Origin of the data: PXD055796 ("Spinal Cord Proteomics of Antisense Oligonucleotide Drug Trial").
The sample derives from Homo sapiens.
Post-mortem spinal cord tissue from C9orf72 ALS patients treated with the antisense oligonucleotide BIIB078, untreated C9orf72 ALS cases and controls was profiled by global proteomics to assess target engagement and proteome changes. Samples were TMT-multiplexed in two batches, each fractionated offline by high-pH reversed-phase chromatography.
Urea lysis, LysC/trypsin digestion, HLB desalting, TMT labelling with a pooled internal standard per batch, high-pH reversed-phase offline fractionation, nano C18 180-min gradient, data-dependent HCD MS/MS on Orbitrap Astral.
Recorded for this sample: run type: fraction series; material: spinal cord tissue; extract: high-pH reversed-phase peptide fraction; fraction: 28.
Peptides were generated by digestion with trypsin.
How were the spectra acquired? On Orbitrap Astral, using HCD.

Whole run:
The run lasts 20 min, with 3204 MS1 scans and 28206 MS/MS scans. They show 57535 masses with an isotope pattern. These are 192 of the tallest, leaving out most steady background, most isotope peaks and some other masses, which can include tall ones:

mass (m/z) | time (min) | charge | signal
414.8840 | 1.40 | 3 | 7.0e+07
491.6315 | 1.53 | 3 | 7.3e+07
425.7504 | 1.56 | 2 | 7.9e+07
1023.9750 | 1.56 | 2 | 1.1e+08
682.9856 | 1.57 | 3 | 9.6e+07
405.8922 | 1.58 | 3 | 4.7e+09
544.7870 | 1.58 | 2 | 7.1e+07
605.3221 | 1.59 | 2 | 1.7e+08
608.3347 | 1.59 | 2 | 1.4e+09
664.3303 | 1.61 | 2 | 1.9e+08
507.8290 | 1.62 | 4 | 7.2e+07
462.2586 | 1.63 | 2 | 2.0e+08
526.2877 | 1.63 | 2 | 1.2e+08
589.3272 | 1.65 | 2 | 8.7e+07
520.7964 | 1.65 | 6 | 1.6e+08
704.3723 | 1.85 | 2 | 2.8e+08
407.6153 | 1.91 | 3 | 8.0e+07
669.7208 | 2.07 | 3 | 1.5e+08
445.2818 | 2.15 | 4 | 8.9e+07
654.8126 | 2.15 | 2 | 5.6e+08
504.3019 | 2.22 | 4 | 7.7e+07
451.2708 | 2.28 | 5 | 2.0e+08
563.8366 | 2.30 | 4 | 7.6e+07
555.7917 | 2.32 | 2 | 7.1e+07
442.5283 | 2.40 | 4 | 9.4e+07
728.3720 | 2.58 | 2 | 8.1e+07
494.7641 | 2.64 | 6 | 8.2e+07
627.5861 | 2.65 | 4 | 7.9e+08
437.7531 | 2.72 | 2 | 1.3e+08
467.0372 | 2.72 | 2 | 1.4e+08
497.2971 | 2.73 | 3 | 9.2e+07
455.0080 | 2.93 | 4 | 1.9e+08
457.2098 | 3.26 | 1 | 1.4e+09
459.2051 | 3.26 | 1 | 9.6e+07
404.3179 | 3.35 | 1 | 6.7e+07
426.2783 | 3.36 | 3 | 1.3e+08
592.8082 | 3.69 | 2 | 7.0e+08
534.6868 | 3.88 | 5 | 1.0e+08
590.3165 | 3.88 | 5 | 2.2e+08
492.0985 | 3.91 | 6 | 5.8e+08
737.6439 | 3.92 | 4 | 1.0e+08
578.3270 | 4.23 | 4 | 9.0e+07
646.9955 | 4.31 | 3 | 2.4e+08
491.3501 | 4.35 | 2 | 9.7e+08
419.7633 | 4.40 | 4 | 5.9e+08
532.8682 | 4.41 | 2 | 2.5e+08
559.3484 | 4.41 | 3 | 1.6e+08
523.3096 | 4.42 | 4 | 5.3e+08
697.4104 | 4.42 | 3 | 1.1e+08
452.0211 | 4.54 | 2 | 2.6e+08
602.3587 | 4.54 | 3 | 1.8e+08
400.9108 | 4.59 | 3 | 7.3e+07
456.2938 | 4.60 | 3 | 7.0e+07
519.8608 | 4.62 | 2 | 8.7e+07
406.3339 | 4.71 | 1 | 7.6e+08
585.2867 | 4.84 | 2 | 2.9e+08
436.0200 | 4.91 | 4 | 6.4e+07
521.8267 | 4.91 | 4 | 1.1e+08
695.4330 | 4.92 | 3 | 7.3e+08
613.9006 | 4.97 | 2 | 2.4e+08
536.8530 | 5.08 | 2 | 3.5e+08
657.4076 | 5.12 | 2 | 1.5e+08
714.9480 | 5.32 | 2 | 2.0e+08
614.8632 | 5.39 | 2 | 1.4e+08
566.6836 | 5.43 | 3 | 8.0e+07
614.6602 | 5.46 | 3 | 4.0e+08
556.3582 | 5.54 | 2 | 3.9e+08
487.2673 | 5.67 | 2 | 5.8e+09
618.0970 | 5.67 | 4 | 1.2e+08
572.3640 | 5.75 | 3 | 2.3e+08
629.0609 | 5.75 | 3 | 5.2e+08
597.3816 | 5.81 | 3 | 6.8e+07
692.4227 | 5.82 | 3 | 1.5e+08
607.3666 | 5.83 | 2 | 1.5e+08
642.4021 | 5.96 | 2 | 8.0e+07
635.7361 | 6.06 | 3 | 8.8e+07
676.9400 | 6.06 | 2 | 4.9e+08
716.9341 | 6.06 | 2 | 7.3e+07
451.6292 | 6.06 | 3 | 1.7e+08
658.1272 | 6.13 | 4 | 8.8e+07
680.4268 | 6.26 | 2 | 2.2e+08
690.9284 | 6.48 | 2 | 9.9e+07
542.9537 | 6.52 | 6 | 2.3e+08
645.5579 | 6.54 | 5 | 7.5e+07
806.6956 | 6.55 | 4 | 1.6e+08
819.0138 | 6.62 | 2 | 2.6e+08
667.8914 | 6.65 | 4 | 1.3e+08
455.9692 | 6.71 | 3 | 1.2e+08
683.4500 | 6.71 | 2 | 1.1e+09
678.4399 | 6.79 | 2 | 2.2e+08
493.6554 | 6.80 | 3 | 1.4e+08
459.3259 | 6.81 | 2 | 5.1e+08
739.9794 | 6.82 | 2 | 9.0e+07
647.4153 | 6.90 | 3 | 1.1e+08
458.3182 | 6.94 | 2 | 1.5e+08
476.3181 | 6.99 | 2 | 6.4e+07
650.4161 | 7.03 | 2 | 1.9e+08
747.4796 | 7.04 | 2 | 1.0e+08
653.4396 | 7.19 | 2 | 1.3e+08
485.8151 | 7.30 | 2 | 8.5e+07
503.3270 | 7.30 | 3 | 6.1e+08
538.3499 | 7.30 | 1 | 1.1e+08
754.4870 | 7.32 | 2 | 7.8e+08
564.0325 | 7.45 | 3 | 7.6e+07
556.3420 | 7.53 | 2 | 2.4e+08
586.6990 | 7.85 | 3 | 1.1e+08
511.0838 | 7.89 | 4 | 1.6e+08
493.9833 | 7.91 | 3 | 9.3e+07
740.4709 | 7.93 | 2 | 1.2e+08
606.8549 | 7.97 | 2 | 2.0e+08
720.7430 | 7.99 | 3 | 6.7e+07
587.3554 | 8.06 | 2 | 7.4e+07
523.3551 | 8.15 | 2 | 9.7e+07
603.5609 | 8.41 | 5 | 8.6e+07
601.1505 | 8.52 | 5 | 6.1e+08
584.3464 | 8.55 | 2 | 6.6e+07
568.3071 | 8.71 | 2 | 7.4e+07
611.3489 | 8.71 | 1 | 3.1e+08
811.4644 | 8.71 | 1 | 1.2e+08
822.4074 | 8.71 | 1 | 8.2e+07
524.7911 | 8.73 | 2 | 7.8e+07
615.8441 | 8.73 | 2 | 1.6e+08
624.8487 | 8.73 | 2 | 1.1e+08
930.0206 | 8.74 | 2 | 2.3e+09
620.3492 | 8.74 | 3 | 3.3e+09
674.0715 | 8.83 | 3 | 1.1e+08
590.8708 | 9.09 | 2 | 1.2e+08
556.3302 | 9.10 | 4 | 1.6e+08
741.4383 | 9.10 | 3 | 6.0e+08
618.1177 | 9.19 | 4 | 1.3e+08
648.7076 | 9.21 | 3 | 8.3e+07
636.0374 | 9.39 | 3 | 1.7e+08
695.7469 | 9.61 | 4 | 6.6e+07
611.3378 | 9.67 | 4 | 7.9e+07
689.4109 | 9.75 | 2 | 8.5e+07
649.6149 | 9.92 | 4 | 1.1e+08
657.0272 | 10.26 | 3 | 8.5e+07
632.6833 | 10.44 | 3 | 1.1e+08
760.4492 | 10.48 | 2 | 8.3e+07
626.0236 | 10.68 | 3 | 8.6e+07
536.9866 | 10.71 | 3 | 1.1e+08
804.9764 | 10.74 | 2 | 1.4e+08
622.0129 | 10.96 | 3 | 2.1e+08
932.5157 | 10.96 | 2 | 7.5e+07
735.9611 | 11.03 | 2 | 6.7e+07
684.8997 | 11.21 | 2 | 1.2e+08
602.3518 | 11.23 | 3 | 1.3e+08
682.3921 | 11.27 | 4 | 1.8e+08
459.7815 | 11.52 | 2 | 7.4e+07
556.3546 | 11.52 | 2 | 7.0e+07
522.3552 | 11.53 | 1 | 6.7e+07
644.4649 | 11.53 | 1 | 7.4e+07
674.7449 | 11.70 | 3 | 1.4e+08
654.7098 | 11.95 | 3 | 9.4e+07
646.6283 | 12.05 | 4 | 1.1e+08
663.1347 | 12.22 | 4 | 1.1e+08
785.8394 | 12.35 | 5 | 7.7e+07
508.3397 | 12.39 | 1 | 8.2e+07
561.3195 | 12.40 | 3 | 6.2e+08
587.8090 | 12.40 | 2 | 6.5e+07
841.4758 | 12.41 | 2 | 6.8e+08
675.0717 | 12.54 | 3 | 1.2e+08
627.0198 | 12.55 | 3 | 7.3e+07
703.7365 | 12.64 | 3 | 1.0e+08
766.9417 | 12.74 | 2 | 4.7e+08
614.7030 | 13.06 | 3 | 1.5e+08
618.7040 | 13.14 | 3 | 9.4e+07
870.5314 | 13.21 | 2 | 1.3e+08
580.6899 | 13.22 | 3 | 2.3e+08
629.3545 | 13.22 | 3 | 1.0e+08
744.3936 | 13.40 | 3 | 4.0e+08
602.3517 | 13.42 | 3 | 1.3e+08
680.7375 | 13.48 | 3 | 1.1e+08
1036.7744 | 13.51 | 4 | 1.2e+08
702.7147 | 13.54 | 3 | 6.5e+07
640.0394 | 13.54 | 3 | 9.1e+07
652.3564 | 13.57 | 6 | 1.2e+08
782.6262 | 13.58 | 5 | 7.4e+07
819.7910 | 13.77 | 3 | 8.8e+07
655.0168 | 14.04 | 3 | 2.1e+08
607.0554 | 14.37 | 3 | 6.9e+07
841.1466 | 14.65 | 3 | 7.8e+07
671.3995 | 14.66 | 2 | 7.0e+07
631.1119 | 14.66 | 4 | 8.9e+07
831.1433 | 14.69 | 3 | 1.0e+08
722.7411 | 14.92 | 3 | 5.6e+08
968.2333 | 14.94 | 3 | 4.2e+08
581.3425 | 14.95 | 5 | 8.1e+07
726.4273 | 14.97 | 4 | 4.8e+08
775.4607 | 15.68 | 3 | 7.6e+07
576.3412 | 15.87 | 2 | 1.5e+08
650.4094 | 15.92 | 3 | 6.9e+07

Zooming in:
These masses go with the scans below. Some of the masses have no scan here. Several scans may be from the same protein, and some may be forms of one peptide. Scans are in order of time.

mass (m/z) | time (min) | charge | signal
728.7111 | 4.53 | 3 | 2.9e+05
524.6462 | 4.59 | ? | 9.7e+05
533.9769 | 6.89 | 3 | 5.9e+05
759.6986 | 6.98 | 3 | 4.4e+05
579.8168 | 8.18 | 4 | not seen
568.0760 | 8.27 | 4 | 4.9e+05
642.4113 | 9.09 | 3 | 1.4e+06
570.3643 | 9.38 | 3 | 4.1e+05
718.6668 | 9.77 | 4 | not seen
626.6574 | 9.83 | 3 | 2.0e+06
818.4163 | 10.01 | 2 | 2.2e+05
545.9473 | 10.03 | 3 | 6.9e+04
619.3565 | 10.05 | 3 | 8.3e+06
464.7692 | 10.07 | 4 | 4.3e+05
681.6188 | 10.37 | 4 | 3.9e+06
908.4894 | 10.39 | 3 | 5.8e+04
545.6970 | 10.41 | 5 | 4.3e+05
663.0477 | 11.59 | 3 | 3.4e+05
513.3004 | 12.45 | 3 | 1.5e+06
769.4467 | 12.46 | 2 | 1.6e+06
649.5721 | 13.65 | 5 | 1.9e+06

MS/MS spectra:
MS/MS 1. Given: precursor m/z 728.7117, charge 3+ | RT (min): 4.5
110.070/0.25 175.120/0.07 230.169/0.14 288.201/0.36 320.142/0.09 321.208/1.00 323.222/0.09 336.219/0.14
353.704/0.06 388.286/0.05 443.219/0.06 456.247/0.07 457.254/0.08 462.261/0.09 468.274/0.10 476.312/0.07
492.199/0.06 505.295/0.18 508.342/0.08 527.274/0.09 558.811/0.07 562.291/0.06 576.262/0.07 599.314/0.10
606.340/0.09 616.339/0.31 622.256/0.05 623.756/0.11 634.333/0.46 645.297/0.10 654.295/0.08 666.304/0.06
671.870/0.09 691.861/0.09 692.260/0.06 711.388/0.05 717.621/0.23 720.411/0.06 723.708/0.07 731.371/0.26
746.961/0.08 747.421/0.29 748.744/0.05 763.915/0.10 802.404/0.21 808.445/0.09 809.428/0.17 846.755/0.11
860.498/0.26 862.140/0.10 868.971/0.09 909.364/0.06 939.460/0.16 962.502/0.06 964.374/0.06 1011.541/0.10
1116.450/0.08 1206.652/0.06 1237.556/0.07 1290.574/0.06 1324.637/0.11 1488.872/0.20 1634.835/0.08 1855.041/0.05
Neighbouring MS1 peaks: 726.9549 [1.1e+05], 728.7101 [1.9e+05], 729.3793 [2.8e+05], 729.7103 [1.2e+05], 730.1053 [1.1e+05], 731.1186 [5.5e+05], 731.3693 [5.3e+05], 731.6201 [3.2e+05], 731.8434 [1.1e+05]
Suggested sequence: (tmtpro)-AEELIQQEHADQAEIR
Probability: 0.99
Protein: Interferon-induced protein with tetratricopeptide repeats 3 (IFIT3, O14879) (or a close relative)
Explained peaks: 634.33 -> b_3, 288.20 -> y_2, 616.34 -> y_5, 747.42 -> b_4, 731.37 -> y_6, 860.50 -> b_5, 110.07 -> imm(H), 802.40 -> y_7, 505.30 -> b_2, 939.46 -> y_8, 1324.64 -> y_11, 599.31 -> y_5-NH3, 606.34 -> a_3, 691.86 -> b_9++, 654.30 -> y_11-NH3++, 175.12 -> y_1

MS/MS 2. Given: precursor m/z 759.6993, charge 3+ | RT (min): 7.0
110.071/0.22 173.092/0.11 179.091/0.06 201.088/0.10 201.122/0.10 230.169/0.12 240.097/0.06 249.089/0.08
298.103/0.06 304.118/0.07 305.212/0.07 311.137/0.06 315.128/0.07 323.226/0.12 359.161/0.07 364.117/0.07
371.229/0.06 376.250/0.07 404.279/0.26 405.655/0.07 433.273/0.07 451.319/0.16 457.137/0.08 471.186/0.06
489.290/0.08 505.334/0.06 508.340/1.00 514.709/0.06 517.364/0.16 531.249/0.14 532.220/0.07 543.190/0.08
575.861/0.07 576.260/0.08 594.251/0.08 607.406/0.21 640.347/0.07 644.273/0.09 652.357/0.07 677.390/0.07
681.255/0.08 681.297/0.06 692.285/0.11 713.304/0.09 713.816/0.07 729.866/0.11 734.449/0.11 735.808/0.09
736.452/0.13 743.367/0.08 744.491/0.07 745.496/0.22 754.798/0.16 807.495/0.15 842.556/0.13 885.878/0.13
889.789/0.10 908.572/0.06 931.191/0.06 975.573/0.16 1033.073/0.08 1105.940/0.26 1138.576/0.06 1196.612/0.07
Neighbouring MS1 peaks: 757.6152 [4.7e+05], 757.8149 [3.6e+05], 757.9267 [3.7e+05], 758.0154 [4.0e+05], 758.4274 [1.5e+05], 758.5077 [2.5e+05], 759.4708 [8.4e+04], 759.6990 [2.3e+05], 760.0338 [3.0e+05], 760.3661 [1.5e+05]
Suggested sequence: M(ox)TDSFTEQADQVTAEVGK(tmtpro)
Probability: 0.90
Protein: Dihydropteridine reductase (QDPR, P09417)
Explained peaks: 508.34 -> y_2, 607.41 -> y_3, 451.32 -> y_1, 807.50 -> y_5, 736.45 -> y_4, 249.09 -> b_2, 681.26 -> b_6-H2O, 315.13 -> internal-QAD, 305.21 -> whole tag, 364.12 -> b_3, 652.36 -> y_10-H2O++

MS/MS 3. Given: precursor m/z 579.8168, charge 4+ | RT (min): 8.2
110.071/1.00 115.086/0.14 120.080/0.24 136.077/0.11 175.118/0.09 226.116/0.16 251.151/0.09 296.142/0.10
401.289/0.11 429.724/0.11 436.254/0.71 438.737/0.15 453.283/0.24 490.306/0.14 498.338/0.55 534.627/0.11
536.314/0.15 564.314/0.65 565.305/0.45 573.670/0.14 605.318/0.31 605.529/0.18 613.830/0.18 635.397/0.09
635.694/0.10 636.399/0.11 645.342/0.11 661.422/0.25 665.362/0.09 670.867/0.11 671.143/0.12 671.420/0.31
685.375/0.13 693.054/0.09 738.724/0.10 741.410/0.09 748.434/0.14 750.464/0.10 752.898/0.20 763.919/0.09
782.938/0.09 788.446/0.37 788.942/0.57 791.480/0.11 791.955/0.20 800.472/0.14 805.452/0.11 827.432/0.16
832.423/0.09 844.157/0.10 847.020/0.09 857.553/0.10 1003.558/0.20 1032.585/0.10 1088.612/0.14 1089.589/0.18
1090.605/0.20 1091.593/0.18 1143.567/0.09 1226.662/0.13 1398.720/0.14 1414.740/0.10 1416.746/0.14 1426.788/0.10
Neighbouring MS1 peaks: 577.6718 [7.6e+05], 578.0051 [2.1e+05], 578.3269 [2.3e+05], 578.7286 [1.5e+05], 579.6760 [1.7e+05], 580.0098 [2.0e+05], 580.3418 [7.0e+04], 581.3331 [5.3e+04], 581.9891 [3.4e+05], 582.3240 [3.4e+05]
Suggested sequence: (tmtpro)-MQPQSVLHSGYFHPLLR at M+2
Probability: 0.99
Protein: Delta-aminolevulinic acid dehydratase (ALAD, P13716)
Explained peaks: 110.07 -> imm(H), 436.25 -> b_1, 564.31 -> b_2, 498.34 -> y_4, 605.32 -> y_10-NH3++, 120.08 -> imm(F), 613.83 -> y_10++, 1089.59 -> y_9, 827.43 -> y_14++, 536.31 -> a_2, 1088.61 -> b_7, 1226.66 -> y_10, 685.38 -> b_10++, 136.08 -> imm(Y), 636.40 -> y_5 13C, 401.29 -> y_3, 175.12 -> y_1, 635.40 -> y_5, 251.15 -> internal-LH

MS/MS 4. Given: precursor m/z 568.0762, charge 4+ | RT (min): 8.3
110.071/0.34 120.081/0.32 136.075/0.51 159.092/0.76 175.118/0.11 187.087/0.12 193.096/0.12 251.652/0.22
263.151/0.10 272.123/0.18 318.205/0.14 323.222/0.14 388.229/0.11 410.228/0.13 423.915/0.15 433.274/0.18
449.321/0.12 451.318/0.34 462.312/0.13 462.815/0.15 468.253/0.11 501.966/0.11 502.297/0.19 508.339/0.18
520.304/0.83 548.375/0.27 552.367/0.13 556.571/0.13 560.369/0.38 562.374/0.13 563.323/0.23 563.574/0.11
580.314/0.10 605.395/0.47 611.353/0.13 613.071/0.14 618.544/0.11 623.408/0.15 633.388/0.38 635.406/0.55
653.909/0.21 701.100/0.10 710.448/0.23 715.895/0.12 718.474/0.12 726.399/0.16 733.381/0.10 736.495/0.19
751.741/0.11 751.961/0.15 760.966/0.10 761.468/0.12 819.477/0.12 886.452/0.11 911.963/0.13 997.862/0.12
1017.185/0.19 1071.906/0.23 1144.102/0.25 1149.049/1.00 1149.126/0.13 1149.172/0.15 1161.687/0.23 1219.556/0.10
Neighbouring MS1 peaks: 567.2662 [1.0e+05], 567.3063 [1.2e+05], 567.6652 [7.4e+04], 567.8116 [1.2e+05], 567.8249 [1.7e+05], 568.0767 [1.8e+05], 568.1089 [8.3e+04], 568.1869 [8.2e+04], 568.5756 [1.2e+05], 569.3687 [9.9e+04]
Suggested sequence: (tmtpro)-QSIWTSTISSHLATK(tmtpro) at M+1
Probability: 0.99
Protein: Dihydropteridine reductase (QDPR, P09417)
Explained peaks: 520.30 -> b_2, 159.09 -> imm(W), 605.40 -> a_3, 633.39 -> b_3, 451.32 -> y_1, 110.07 -> imm(H), 563.32 -> precursor-H2O++++, 736.50 -> y_4, 502.30 -> b_2-H2O, 433.27 -> b_1, 623.41 -> y_3, 552.37 -> y_2, 718.47 -> y_4-H2O, 819.48 -> b_4, 563.57 -> precursor-NH3++++

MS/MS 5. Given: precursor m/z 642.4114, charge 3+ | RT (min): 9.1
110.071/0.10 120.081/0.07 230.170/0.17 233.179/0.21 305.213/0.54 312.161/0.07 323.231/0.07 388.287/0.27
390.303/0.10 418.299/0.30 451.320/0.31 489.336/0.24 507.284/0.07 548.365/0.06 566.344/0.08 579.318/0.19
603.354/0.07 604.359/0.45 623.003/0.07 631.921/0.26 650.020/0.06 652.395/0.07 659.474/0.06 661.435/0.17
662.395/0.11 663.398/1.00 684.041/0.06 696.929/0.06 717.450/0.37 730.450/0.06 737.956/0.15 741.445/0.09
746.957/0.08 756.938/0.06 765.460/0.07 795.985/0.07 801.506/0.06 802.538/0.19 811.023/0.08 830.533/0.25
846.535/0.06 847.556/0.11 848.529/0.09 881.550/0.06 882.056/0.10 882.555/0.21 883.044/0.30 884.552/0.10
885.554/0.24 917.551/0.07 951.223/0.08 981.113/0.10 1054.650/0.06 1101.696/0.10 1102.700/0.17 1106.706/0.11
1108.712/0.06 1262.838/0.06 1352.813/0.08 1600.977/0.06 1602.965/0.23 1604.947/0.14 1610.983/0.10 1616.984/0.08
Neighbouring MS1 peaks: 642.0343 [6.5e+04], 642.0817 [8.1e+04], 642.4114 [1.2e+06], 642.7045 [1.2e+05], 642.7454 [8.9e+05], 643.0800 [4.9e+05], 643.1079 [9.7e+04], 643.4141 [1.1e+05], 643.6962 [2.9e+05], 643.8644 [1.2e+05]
Suggested sequence: (tmtpro)-IAN(deam)LLK(tmtpro)PDK(tmtpro)
Probability: 0.99
Protein: Retinol-binding protein 1 (RBP1, P09455)
Explained peaks: 663.40 -> y_3, 305.21 -> whole tag, 604.36 -> b_3, 717.45 -> b_4, 451.32 -> y_1, 418.30 -> b_1, 631.92 -> b_6++, 830.53 -> b_5, 489.34 -> b_2, 802.54 -> a_5, 661.44 -> y_6++, 737.96 -> b_8++, 390.30 -> a_1, 566.34 -> y_2, 1262.84 -> b_6, 548.37 -> y_4++, 659.47 -> internal-LLK(tmtpro)

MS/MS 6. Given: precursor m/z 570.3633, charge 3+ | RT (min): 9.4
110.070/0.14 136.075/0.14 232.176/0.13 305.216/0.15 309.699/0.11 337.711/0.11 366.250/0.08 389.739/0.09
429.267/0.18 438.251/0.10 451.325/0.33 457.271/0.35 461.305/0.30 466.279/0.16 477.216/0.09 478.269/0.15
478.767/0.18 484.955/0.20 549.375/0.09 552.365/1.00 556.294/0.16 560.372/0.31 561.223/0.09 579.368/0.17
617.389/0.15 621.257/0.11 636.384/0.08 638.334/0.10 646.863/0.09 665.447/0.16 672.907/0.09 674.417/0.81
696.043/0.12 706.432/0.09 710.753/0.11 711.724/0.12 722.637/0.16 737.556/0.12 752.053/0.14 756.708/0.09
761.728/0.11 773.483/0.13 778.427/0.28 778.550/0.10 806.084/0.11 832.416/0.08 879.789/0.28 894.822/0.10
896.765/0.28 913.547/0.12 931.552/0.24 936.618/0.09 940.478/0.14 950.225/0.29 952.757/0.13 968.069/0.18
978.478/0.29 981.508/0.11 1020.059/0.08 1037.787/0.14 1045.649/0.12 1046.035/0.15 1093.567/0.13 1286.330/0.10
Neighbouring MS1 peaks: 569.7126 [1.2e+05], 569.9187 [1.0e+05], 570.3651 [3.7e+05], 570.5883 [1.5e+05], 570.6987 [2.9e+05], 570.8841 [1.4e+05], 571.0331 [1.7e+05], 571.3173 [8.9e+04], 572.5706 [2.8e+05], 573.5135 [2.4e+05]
Suggested sequence: (tmtpro)-GVVGGVTGIITK(tmtpro)
Probability: 0.99
Protein: Intermembrane lipid transfer protein VPS13C (VPS13C, Q709C8)
Explained peaks: 552.37 -> y_2, 674.42 -> b_5, 451.33 -> y_1, 560.37 -> b_3, 461.31 -> b_2, 931.55 -> b_8, 665.45 -> y_3, 617.39 -> b_4, 305.22 -> whole tag, 773.48 -> b_6, 913.55 -> b_8-H2O, 778.55 -> y_4, 936.62 -> y_6

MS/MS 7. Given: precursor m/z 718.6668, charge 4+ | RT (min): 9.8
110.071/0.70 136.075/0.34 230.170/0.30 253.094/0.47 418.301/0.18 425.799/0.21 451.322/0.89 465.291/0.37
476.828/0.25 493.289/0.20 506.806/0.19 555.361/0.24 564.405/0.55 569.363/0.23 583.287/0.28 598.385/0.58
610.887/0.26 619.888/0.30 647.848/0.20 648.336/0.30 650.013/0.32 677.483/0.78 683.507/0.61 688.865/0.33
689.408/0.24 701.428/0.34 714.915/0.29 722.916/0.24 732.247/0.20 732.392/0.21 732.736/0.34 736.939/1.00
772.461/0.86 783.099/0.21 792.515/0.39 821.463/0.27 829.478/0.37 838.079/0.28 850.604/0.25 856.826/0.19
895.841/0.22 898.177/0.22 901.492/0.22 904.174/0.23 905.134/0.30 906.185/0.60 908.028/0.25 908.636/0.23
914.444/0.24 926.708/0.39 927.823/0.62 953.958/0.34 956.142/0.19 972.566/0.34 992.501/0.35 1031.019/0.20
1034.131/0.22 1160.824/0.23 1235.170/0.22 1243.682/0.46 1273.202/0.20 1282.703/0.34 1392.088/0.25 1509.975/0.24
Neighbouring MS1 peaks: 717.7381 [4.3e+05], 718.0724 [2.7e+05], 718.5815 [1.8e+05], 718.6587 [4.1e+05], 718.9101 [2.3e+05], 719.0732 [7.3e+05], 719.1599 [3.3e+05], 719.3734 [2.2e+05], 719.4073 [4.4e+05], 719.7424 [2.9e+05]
Suggested sequence: (tmtpro)-K(tmtpro)LTWTYAANVGEHDLLK(tmtpro)
Probability: 0.99
Protein: Intermembrane lipid transfer protein VPS13C (VPS13C, Q709C8)
Explained peaks: 736.94 -> b_7++, 451.32 -> y_1, 772.46 -> b_8++, 677.48 -> y_3, 110.07 -> imm(H), 564.41 -> y_2, 792.52 -> y_4, 465.29 -> y_5++, 829.48 -> b_9++, 701.43 -> b_6++, 136.08 -> imm(Y), 619.89 -> b_5++, 610.89 -> b_5-H2O++, 850.60 -> b_2, 569.36 -> b_4++, 425.80 -> b_2++, 732.39 -> b_14+++

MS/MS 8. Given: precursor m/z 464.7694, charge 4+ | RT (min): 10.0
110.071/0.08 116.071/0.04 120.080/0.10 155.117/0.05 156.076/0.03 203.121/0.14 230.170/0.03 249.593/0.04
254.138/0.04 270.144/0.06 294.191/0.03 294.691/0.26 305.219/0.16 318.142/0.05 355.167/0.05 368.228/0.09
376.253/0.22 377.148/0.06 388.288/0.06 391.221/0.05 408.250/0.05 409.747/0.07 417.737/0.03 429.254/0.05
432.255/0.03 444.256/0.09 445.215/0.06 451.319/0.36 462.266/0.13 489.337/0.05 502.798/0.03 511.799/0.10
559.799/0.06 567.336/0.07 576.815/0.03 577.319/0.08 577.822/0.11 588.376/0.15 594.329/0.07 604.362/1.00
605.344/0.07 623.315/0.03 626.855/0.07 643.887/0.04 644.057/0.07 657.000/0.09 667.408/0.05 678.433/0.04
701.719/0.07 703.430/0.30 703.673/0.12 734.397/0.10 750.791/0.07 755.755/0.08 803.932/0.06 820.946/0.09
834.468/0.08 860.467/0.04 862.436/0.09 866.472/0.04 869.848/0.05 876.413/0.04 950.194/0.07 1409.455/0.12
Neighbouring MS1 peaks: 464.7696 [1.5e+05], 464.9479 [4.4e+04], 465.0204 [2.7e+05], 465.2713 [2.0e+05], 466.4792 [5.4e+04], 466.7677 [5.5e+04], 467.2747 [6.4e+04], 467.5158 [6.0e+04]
Suggested sequence: (tmtpro)-ALDVMVSTFHK(tmtpro)
Probability: 0.99
Protein: Protein S100-A4 (S100A4, P26447)
Explained peaks: 604.36 -> b_3, 451.32 -> y_1, 703.43 -> b_4, 294.69 -> y_2++, 376.25 -> b_1, 588.38 -> y_2, 462.27 -> y_5++, 577.82 -> y_7++ 13C, 511.80 -> y_6++, 120.08 -> imm(F), 368.23 -> y_3++, 577.32 -> y_7++, 110.07 -> imm(H), 834.47 -> b_5, 409.75 -> y_4-H2O++, 626.86 -> y_8++, 489.34 -> b_2, 502.80 -> y_6-H2O++

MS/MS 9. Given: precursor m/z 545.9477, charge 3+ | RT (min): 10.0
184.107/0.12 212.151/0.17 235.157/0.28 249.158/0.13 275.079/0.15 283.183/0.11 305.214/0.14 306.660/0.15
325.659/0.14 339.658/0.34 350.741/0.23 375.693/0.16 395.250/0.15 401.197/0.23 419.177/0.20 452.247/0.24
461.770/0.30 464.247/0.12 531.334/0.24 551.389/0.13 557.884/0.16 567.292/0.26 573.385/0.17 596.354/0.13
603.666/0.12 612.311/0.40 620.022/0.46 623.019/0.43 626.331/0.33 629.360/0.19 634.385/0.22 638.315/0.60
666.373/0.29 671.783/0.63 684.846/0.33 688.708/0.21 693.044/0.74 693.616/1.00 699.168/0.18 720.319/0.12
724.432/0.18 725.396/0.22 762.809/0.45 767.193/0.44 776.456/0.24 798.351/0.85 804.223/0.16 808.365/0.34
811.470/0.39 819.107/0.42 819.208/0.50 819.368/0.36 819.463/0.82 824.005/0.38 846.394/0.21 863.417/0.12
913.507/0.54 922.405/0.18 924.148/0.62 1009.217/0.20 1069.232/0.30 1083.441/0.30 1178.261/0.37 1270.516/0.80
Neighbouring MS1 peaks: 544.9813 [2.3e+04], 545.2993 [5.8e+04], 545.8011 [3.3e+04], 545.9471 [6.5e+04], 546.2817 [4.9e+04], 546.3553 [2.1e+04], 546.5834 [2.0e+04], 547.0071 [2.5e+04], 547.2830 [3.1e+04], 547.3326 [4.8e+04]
Suggested sequence: (tmtpro)-FC(cam)LIC(cam)NYVSR
Probability: 0.90
Protein: Replication factor C subunit 4 (RFC4, P35249)
Explained peaks: 798.35 -> y_6, 638.32 -> y_5, 612.31 -> b_2, 725.40 -> b_3, 305.21 -> whole tag

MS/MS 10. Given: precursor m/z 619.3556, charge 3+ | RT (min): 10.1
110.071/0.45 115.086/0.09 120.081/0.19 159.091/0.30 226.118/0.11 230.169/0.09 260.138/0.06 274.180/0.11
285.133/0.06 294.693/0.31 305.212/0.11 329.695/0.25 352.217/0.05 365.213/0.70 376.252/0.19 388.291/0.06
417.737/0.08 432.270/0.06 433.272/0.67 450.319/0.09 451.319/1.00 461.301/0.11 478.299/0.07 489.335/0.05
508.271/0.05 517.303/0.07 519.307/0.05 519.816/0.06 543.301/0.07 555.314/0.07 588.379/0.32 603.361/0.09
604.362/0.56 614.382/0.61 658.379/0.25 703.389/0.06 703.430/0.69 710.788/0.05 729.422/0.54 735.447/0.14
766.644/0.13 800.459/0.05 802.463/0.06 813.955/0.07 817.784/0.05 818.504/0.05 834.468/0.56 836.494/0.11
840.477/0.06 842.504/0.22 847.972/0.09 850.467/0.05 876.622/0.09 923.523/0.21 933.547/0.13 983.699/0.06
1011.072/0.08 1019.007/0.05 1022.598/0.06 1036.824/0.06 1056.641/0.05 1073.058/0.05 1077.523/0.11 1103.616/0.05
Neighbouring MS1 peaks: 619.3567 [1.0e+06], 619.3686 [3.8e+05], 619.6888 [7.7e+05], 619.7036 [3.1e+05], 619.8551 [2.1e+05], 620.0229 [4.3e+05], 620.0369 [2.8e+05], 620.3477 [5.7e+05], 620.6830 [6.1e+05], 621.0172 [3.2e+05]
Same neutral mass as scan 8, at another charge and at about the same time. The peaks in common include that scan's b_1, b_2, b_3, b_4, b_5, y_1, y_2 and y_2++.
Suggested sequence: (tmtpro)-ALDVMVSTFHK(tmtpro)
Probability: 0.99
Protein: Protein S100-A4 (S100A4, P26447)
Explained peaks: 451.32 -> y_1, 703.43 -> b_4, 604.36 -> b_3, 834.47 -> b_5, 110.07 -> imm(H), 588.38 -> y_2, 294.69 -> y_2++, 923.52 -> y_5, 120.08 -> imm(F), 376.25 -> b_1, 735.45 -> y_3, 933.55 -> b_6, 305.21 -> whole tag, 836.49 -> y_4, 285.13 -> internal-FH, 1022.60 -> y_6, 1103.62 -> b_8-H2O, 489.34 -> b_2
Likely also present: (tmtpro)-QPQAIITWYK(tmtpro)/3 at m/z 619.37, with 614.38 -> y_2, 729.42 -> b_4, 800.46 -> y_3, 842.50 -> b_5, 1056.64 -> b_7

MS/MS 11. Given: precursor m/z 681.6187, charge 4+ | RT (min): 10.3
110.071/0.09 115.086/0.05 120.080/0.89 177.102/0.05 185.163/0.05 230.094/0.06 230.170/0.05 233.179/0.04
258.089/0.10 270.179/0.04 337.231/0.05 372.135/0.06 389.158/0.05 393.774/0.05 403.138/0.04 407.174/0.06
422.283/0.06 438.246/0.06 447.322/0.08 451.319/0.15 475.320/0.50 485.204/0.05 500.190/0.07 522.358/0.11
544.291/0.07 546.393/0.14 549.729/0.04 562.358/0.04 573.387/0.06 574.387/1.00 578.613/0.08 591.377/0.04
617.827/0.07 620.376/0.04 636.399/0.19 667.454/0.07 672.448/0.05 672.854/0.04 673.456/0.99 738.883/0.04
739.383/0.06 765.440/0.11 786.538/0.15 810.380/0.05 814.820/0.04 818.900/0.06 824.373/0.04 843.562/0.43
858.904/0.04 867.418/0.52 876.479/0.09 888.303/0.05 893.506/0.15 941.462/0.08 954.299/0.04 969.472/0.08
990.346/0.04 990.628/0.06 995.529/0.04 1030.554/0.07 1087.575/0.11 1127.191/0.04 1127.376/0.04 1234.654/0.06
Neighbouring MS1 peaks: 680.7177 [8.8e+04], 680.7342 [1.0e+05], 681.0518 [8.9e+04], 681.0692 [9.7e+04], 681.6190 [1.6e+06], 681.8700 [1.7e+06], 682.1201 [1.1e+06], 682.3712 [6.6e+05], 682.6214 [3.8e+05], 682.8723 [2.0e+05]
Suggested sequence: (tmtpro)-GLVVLGFPC(cam)NQFGHQENAK(tmtpro)
Probability: 0.99
Protein: Glutathione peroxidase 1 (GPX1, P07203)
Explained peaks: 574.39 -> b_3, 673.46 -> b_4, 120.08 -> imm(F), 867.42 -> y_12++, 475.32 -> b_2, 843.56 -> b_6, 636.40 -> y_3, 786.54 -> b_5, 451.32 -> y_1, 893.51 -> y_5, 546.39 -> a_3, 1087.58 -> y_7, 522.36 -> y_2, 765.44 -> y_4, 258.09 -> internal-PC(cam), 876.48 -> y_5-NH3, 110.07 -> imm(H), 969.47 -> y_14++, 447.32 -> a_2, 578.61 -> y_12+++, 500.19 -> internal-PC(cam)NQ, 617.83 -> y_8++, 1030.55 -> y_6, 544.29 -> y_7++, 739.38 -> y_10++ 13C, 990.63 -> b_7, 230.09 -> internal-PC(cam)-CO, 1234.65 -> y_8, 438.25 -> y_5-H2O++, 372.14 -> internal-PC(cam)N, 818.90 -> y_11++, 810.38 -> y_11-NH3++, 858.90 -> y_12-NH3++, 672.85 -> y_9-H2O++, 403.14 -> internal-C(cam)NQ, 738.88 -> y_10++, 270.18 -> internal-VLG

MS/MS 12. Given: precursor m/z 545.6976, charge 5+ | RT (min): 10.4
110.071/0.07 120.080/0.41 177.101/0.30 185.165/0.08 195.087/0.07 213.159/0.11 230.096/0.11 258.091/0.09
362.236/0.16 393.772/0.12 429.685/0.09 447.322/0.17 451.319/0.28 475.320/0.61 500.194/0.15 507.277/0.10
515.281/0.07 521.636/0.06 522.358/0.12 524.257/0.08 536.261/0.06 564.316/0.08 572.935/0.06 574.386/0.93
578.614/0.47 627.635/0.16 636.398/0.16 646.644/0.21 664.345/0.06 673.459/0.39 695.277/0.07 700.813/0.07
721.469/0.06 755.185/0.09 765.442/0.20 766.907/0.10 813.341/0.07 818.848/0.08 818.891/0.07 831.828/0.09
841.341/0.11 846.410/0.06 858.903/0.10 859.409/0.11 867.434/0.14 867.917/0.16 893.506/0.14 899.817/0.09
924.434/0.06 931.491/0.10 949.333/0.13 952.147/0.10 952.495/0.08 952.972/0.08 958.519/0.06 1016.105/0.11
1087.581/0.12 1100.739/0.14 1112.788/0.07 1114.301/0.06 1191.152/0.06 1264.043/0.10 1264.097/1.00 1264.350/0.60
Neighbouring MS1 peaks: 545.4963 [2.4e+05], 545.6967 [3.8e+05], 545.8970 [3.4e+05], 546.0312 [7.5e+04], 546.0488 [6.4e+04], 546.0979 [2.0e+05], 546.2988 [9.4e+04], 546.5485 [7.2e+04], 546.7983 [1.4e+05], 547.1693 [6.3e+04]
Suggested sequence: (tmtpro)-GLVVLGFPC(cam)NQFGHQENAK(tmtpro) at M+1
Probability: 0.99
Protein: Glutathione peroxidase 1 (GPX1, P07203)
Explained peaks: 574.39 -> b_3, 475.32 -> b_2, 578.61 -> y_12+++, 120.08 -> imm(F), 673.46 -> b_4, 451.32 -> y_1, 646.64 -> y_14+++, 765.44 -> y_4, 447.32 -> a_2, 636.40 -> y_3, 627.64 -> y_13+++, 362.24 -> b_1, 500.19 -> internal-PC(cam)NQ, 893.51 -> y_5, 867.43 -> y_12++, 522.36 -> y_2, 1087.58 -> y_7, 859.41 -> y_12-NH3++ 13C, 213.16 -> internal-LV, 230.10 -> internal-PC(cam)-CO, 507.28 -> y_6-NH3++, 858.90 -> y_12-NH3++, 258.09 -> internal-PC(cam), 185.17 -> internal-LV-CO, 818.89 -> y_11++, 110.07 -> imm(H), 195.09 -> internal-GH

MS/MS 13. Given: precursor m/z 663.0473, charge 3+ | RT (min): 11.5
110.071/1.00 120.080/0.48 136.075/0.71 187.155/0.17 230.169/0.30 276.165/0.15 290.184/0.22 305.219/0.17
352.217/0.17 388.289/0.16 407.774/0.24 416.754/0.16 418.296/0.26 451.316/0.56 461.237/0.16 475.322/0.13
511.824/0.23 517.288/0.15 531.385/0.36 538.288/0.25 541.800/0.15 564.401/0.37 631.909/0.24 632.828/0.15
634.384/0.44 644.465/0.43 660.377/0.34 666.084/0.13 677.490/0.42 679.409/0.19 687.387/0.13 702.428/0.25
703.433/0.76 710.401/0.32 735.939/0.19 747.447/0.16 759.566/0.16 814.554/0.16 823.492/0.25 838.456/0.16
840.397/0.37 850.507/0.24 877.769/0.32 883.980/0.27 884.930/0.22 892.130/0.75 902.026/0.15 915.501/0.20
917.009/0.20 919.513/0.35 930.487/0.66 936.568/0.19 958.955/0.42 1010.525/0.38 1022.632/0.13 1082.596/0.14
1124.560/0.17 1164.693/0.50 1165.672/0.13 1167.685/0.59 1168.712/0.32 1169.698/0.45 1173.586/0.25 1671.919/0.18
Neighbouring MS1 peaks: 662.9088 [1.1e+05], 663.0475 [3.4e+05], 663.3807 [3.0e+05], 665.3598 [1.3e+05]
Suggested sequence: (tmtpro)-AVLDFC(cam)YHLLK(tmtpro)
Probability: 0.99
Protein: Cytoplasmic FMR1-interacting protein 1 (CYFIP1, Q7L576)
Explained peaks: 110.07 -> imm(H), 703.43 -> b_4, 136.08 -> imm(Y), 451.32 -> y_1, 120.08 -> imm(F), 677.49 -> y_3, 1010.53 -> b_6, 564.40 -> y_2, 1173.59 -> b_7, 850.51 -> b_5, 407.77 -> y_4++, 814.55 -> y_4, 475.32 -> b_2

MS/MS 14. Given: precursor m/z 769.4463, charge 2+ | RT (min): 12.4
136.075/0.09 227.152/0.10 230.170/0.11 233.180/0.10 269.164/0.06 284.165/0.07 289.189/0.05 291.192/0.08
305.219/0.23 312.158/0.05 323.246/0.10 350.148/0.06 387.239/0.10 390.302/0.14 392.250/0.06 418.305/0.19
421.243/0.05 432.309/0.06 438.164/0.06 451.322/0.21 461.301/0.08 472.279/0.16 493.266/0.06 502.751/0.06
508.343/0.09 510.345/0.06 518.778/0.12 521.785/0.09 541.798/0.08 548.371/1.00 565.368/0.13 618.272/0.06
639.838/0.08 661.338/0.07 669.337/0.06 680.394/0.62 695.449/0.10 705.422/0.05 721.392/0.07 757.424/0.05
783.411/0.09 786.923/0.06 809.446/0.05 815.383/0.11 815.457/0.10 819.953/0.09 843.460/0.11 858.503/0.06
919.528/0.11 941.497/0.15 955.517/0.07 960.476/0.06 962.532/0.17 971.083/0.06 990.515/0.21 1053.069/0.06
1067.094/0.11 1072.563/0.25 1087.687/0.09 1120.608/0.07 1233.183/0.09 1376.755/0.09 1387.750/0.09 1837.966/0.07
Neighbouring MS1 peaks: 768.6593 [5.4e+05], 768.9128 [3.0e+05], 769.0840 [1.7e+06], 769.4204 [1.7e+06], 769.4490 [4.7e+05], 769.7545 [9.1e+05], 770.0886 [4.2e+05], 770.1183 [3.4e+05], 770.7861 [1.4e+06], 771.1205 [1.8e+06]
Suggested sequence: (tmtpro)-LFDYFPK(tmtpro)
Probability: 0.99
Protein: Cytochrome c1, heme protein, mitochondrial (CYC1, P08574)
Explained peaks: 548.37 -> y_2, 680.39 -> b_3, 990.52 -> b_5, 451.32 -> y_1, 418.31 -> b_1, 962.53 -> a_5, 390.30 -> a_1, 565.37 -> b_2, 843.46 -> b_4, 695.45 -> y_3, 136.08 -> imm(Y), 955.52 -> y_5-H2O, 1120.61 -> y_6, 858.50 -> y_4, 421.24 -> y_4-NH3++

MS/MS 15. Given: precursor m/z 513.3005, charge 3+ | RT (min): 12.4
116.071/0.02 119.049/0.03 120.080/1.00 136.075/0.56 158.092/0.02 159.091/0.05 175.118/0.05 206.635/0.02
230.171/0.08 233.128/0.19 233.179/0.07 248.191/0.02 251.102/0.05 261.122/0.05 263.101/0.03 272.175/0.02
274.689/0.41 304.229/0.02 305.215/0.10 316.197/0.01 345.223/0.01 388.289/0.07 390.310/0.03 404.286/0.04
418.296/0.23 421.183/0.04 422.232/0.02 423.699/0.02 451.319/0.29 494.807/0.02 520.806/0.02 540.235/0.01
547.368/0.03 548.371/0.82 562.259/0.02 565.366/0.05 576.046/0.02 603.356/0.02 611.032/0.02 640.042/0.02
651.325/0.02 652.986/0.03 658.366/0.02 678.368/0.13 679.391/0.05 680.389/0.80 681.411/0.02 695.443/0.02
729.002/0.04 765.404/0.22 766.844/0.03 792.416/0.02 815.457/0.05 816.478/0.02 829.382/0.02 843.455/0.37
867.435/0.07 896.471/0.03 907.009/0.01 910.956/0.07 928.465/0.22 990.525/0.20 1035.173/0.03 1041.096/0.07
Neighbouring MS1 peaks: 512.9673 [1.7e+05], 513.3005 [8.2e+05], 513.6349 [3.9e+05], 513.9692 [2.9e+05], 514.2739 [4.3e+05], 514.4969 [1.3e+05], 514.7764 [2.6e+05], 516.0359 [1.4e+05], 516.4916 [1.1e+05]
Same neutral mass as scan 14, in a different charge state and at about the same time. Shared peaks include scan 14's b_1, b_2, b_3, b_4, b_5, y_1, y_2 and y_3.
Suggested sequence: (tmtpro)-LFDYFPK(tmtpro)
Probability: 0.99
Protein: Cytochrome c1, heme protein, mitochondrial (CYC1, P08574)
Explained peaks: 120.08 -> imm(F), 548.37 -> y_2, 680.39 -> b_3, 136.08 -> imm(Y), 274.69 -> y_2++, 843.46 -> b_4, 451.32 -> y_1, 418.30 -> b_1, 990.53 -> b_5, 305.22 -> whole tag, 815.46 -> a_4, 565.37 -> b_2, 263.10 -> internal-FD, 695.44 -> y_3

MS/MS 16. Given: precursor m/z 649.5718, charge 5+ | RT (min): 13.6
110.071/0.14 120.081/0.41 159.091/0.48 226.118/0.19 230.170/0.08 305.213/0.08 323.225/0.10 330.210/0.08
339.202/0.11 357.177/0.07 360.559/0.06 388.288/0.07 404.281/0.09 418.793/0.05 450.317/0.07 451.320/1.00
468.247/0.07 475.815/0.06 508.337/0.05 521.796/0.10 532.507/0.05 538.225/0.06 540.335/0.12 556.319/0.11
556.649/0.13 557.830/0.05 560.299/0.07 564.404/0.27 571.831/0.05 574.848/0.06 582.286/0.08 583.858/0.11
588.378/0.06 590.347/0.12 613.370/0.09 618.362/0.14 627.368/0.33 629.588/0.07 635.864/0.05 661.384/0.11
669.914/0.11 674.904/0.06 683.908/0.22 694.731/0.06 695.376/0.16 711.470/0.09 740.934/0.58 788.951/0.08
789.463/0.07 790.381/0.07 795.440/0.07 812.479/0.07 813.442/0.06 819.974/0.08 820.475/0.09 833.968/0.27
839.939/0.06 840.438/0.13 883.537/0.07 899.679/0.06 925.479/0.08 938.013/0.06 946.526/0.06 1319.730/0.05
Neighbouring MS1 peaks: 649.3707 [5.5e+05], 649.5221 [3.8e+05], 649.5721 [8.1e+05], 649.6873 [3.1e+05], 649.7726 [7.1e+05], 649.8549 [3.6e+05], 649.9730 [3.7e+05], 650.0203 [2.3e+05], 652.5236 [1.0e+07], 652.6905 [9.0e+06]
Suggested sequence: (tmtpro)-K(tmtpro)VNESSLNWPQLENIGNFIK(tmtpro) at M+1
Probability: 0.99
Protein: Calponin-3 (CNN3, Q15417)
Explained peaks: 451.32 -> y_1, 740.93 -> b_8++, 159.09 -> imm(W), 120.08 -> imm(F), 627.37 -> b_6++, 564.40 -> y_2, 833.97 -> b_9++, 683.91 -> b_7++, 226.12 -> internal-PQ, 618.36 -> b_6-H2O++, 540.34 -> b_4++, 583.86 -> b_5++, 339.20 -> internal-PQL, 711.47 -> y_3, 788.95 -> y_11++, 582.29 -> internal-PQLEN, 305.21 -> whole tag, 357.18 -> internal-LEN, 468.25 -> internal-PQLE, 574.85 -> b_5-H2O++, 475.82 -> b_3++, 938.01 -> b_11-NH3++, 674.90 -> b_7-H2O++, 946.53 -> b_11++, 418.79 -> b_2++

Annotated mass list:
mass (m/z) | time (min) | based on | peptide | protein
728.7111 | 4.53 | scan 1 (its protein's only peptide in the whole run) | (tmtpro)-AEELIQQEHADQAEIR | IFIT3 (or a close relative) (rests on one peptide)
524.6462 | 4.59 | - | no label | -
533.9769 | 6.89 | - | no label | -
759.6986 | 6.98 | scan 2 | M(ox)TDSFTEQADQVTAEVGK(tmtpro) | QDPR
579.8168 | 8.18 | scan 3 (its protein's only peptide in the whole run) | (tmtpro)-MQPQSVLHSGYFHPLLR at M+2 | ALAD (rests on one peptide)
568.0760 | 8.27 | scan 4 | (tmtpro)-QSIWTSTISSHLATK(tmtpro) at M+1 | QDPR
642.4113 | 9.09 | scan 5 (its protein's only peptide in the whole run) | (tmtpro)-IAN(deam)LLK(tmtpro)PDK(tmtpro) | RBP1 (rests on one peptide)
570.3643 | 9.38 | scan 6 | (tmtpro)-GVVGGVTGIITK(tmtpro) | VPS13C
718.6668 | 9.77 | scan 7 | (tmtpro)-K(tmtpro)LTWTYAANVGEHDLLK(tmtpro) | VPS13C
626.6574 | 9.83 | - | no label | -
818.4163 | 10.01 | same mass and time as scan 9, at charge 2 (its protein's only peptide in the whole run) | (tmtpro)-FC(cam)LIC(cam)NYVSR | RFC4 (rests on one peptide)
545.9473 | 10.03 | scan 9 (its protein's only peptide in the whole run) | (tmtpro)-FC(cam)LIC(cam)NYVSR | RFC4 (rests on one peptide)
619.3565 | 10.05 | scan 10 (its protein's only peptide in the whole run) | (tmtpro)-ALDVMVSTFHK(tmtpro) | S100A4 (rests on one peptide)
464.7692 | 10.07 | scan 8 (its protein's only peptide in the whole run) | (tmtpro)-ALDVMVSTFHK(tmtpro) | S100A4 (rests on one peptide)
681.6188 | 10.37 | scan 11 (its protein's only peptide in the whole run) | (tmtpro)-GLVVLGFPC(cam)NQFGHQENAK(tmtpro) | GPX1 (rests on one peptide)
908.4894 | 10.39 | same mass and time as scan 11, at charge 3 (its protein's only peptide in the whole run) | (tmtpro)-GLVVLGFPC(cam)NQFGHQENAK(tmtpro) | GPX1 (rests on one peptide)
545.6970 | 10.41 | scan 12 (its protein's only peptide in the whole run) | (tmtpro)-GLVVLGFPC(cam)NQFGHQENAK(tmtpro) at M+1 | GPX1 (rests on one peptide)
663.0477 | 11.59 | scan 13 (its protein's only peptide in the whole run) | (tmtpro)-AVLDFC(cam)YHLLK(tmtpro) | CYFIP1 (rests on one peptide)
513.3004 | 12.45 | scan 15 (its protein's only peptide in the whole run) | (tmtpro)-LFDYFPK(tmtpro) | CYC1 (rests on one peptide)
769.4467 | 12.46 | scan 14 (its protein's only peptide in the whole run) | (tmtpro)-LFDYFPK(tmtpro) | CYC1 (rests on one peptide)
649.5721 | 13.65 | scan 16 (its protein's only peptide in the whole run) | (tmtpro)-K(tmtpro)VNESSLNWPQLENIGNFIK(tmtpro) at M+1 | CNN3 (rests on one peptide)

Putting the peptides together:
- Scans 2 and 4: 2 peptides of Dihydropteridine reductase (QDPR, P09417). These scans cover residues 56-73 and 110-124 of its 244 residues.
- Scans 6 and 7: 2 peptides of Intermembrane lipid transfer protein VPS13C (VPS13C, Q709C8). These scans cover residues 3019-3035 and 3527-3538 of its 3753 residues.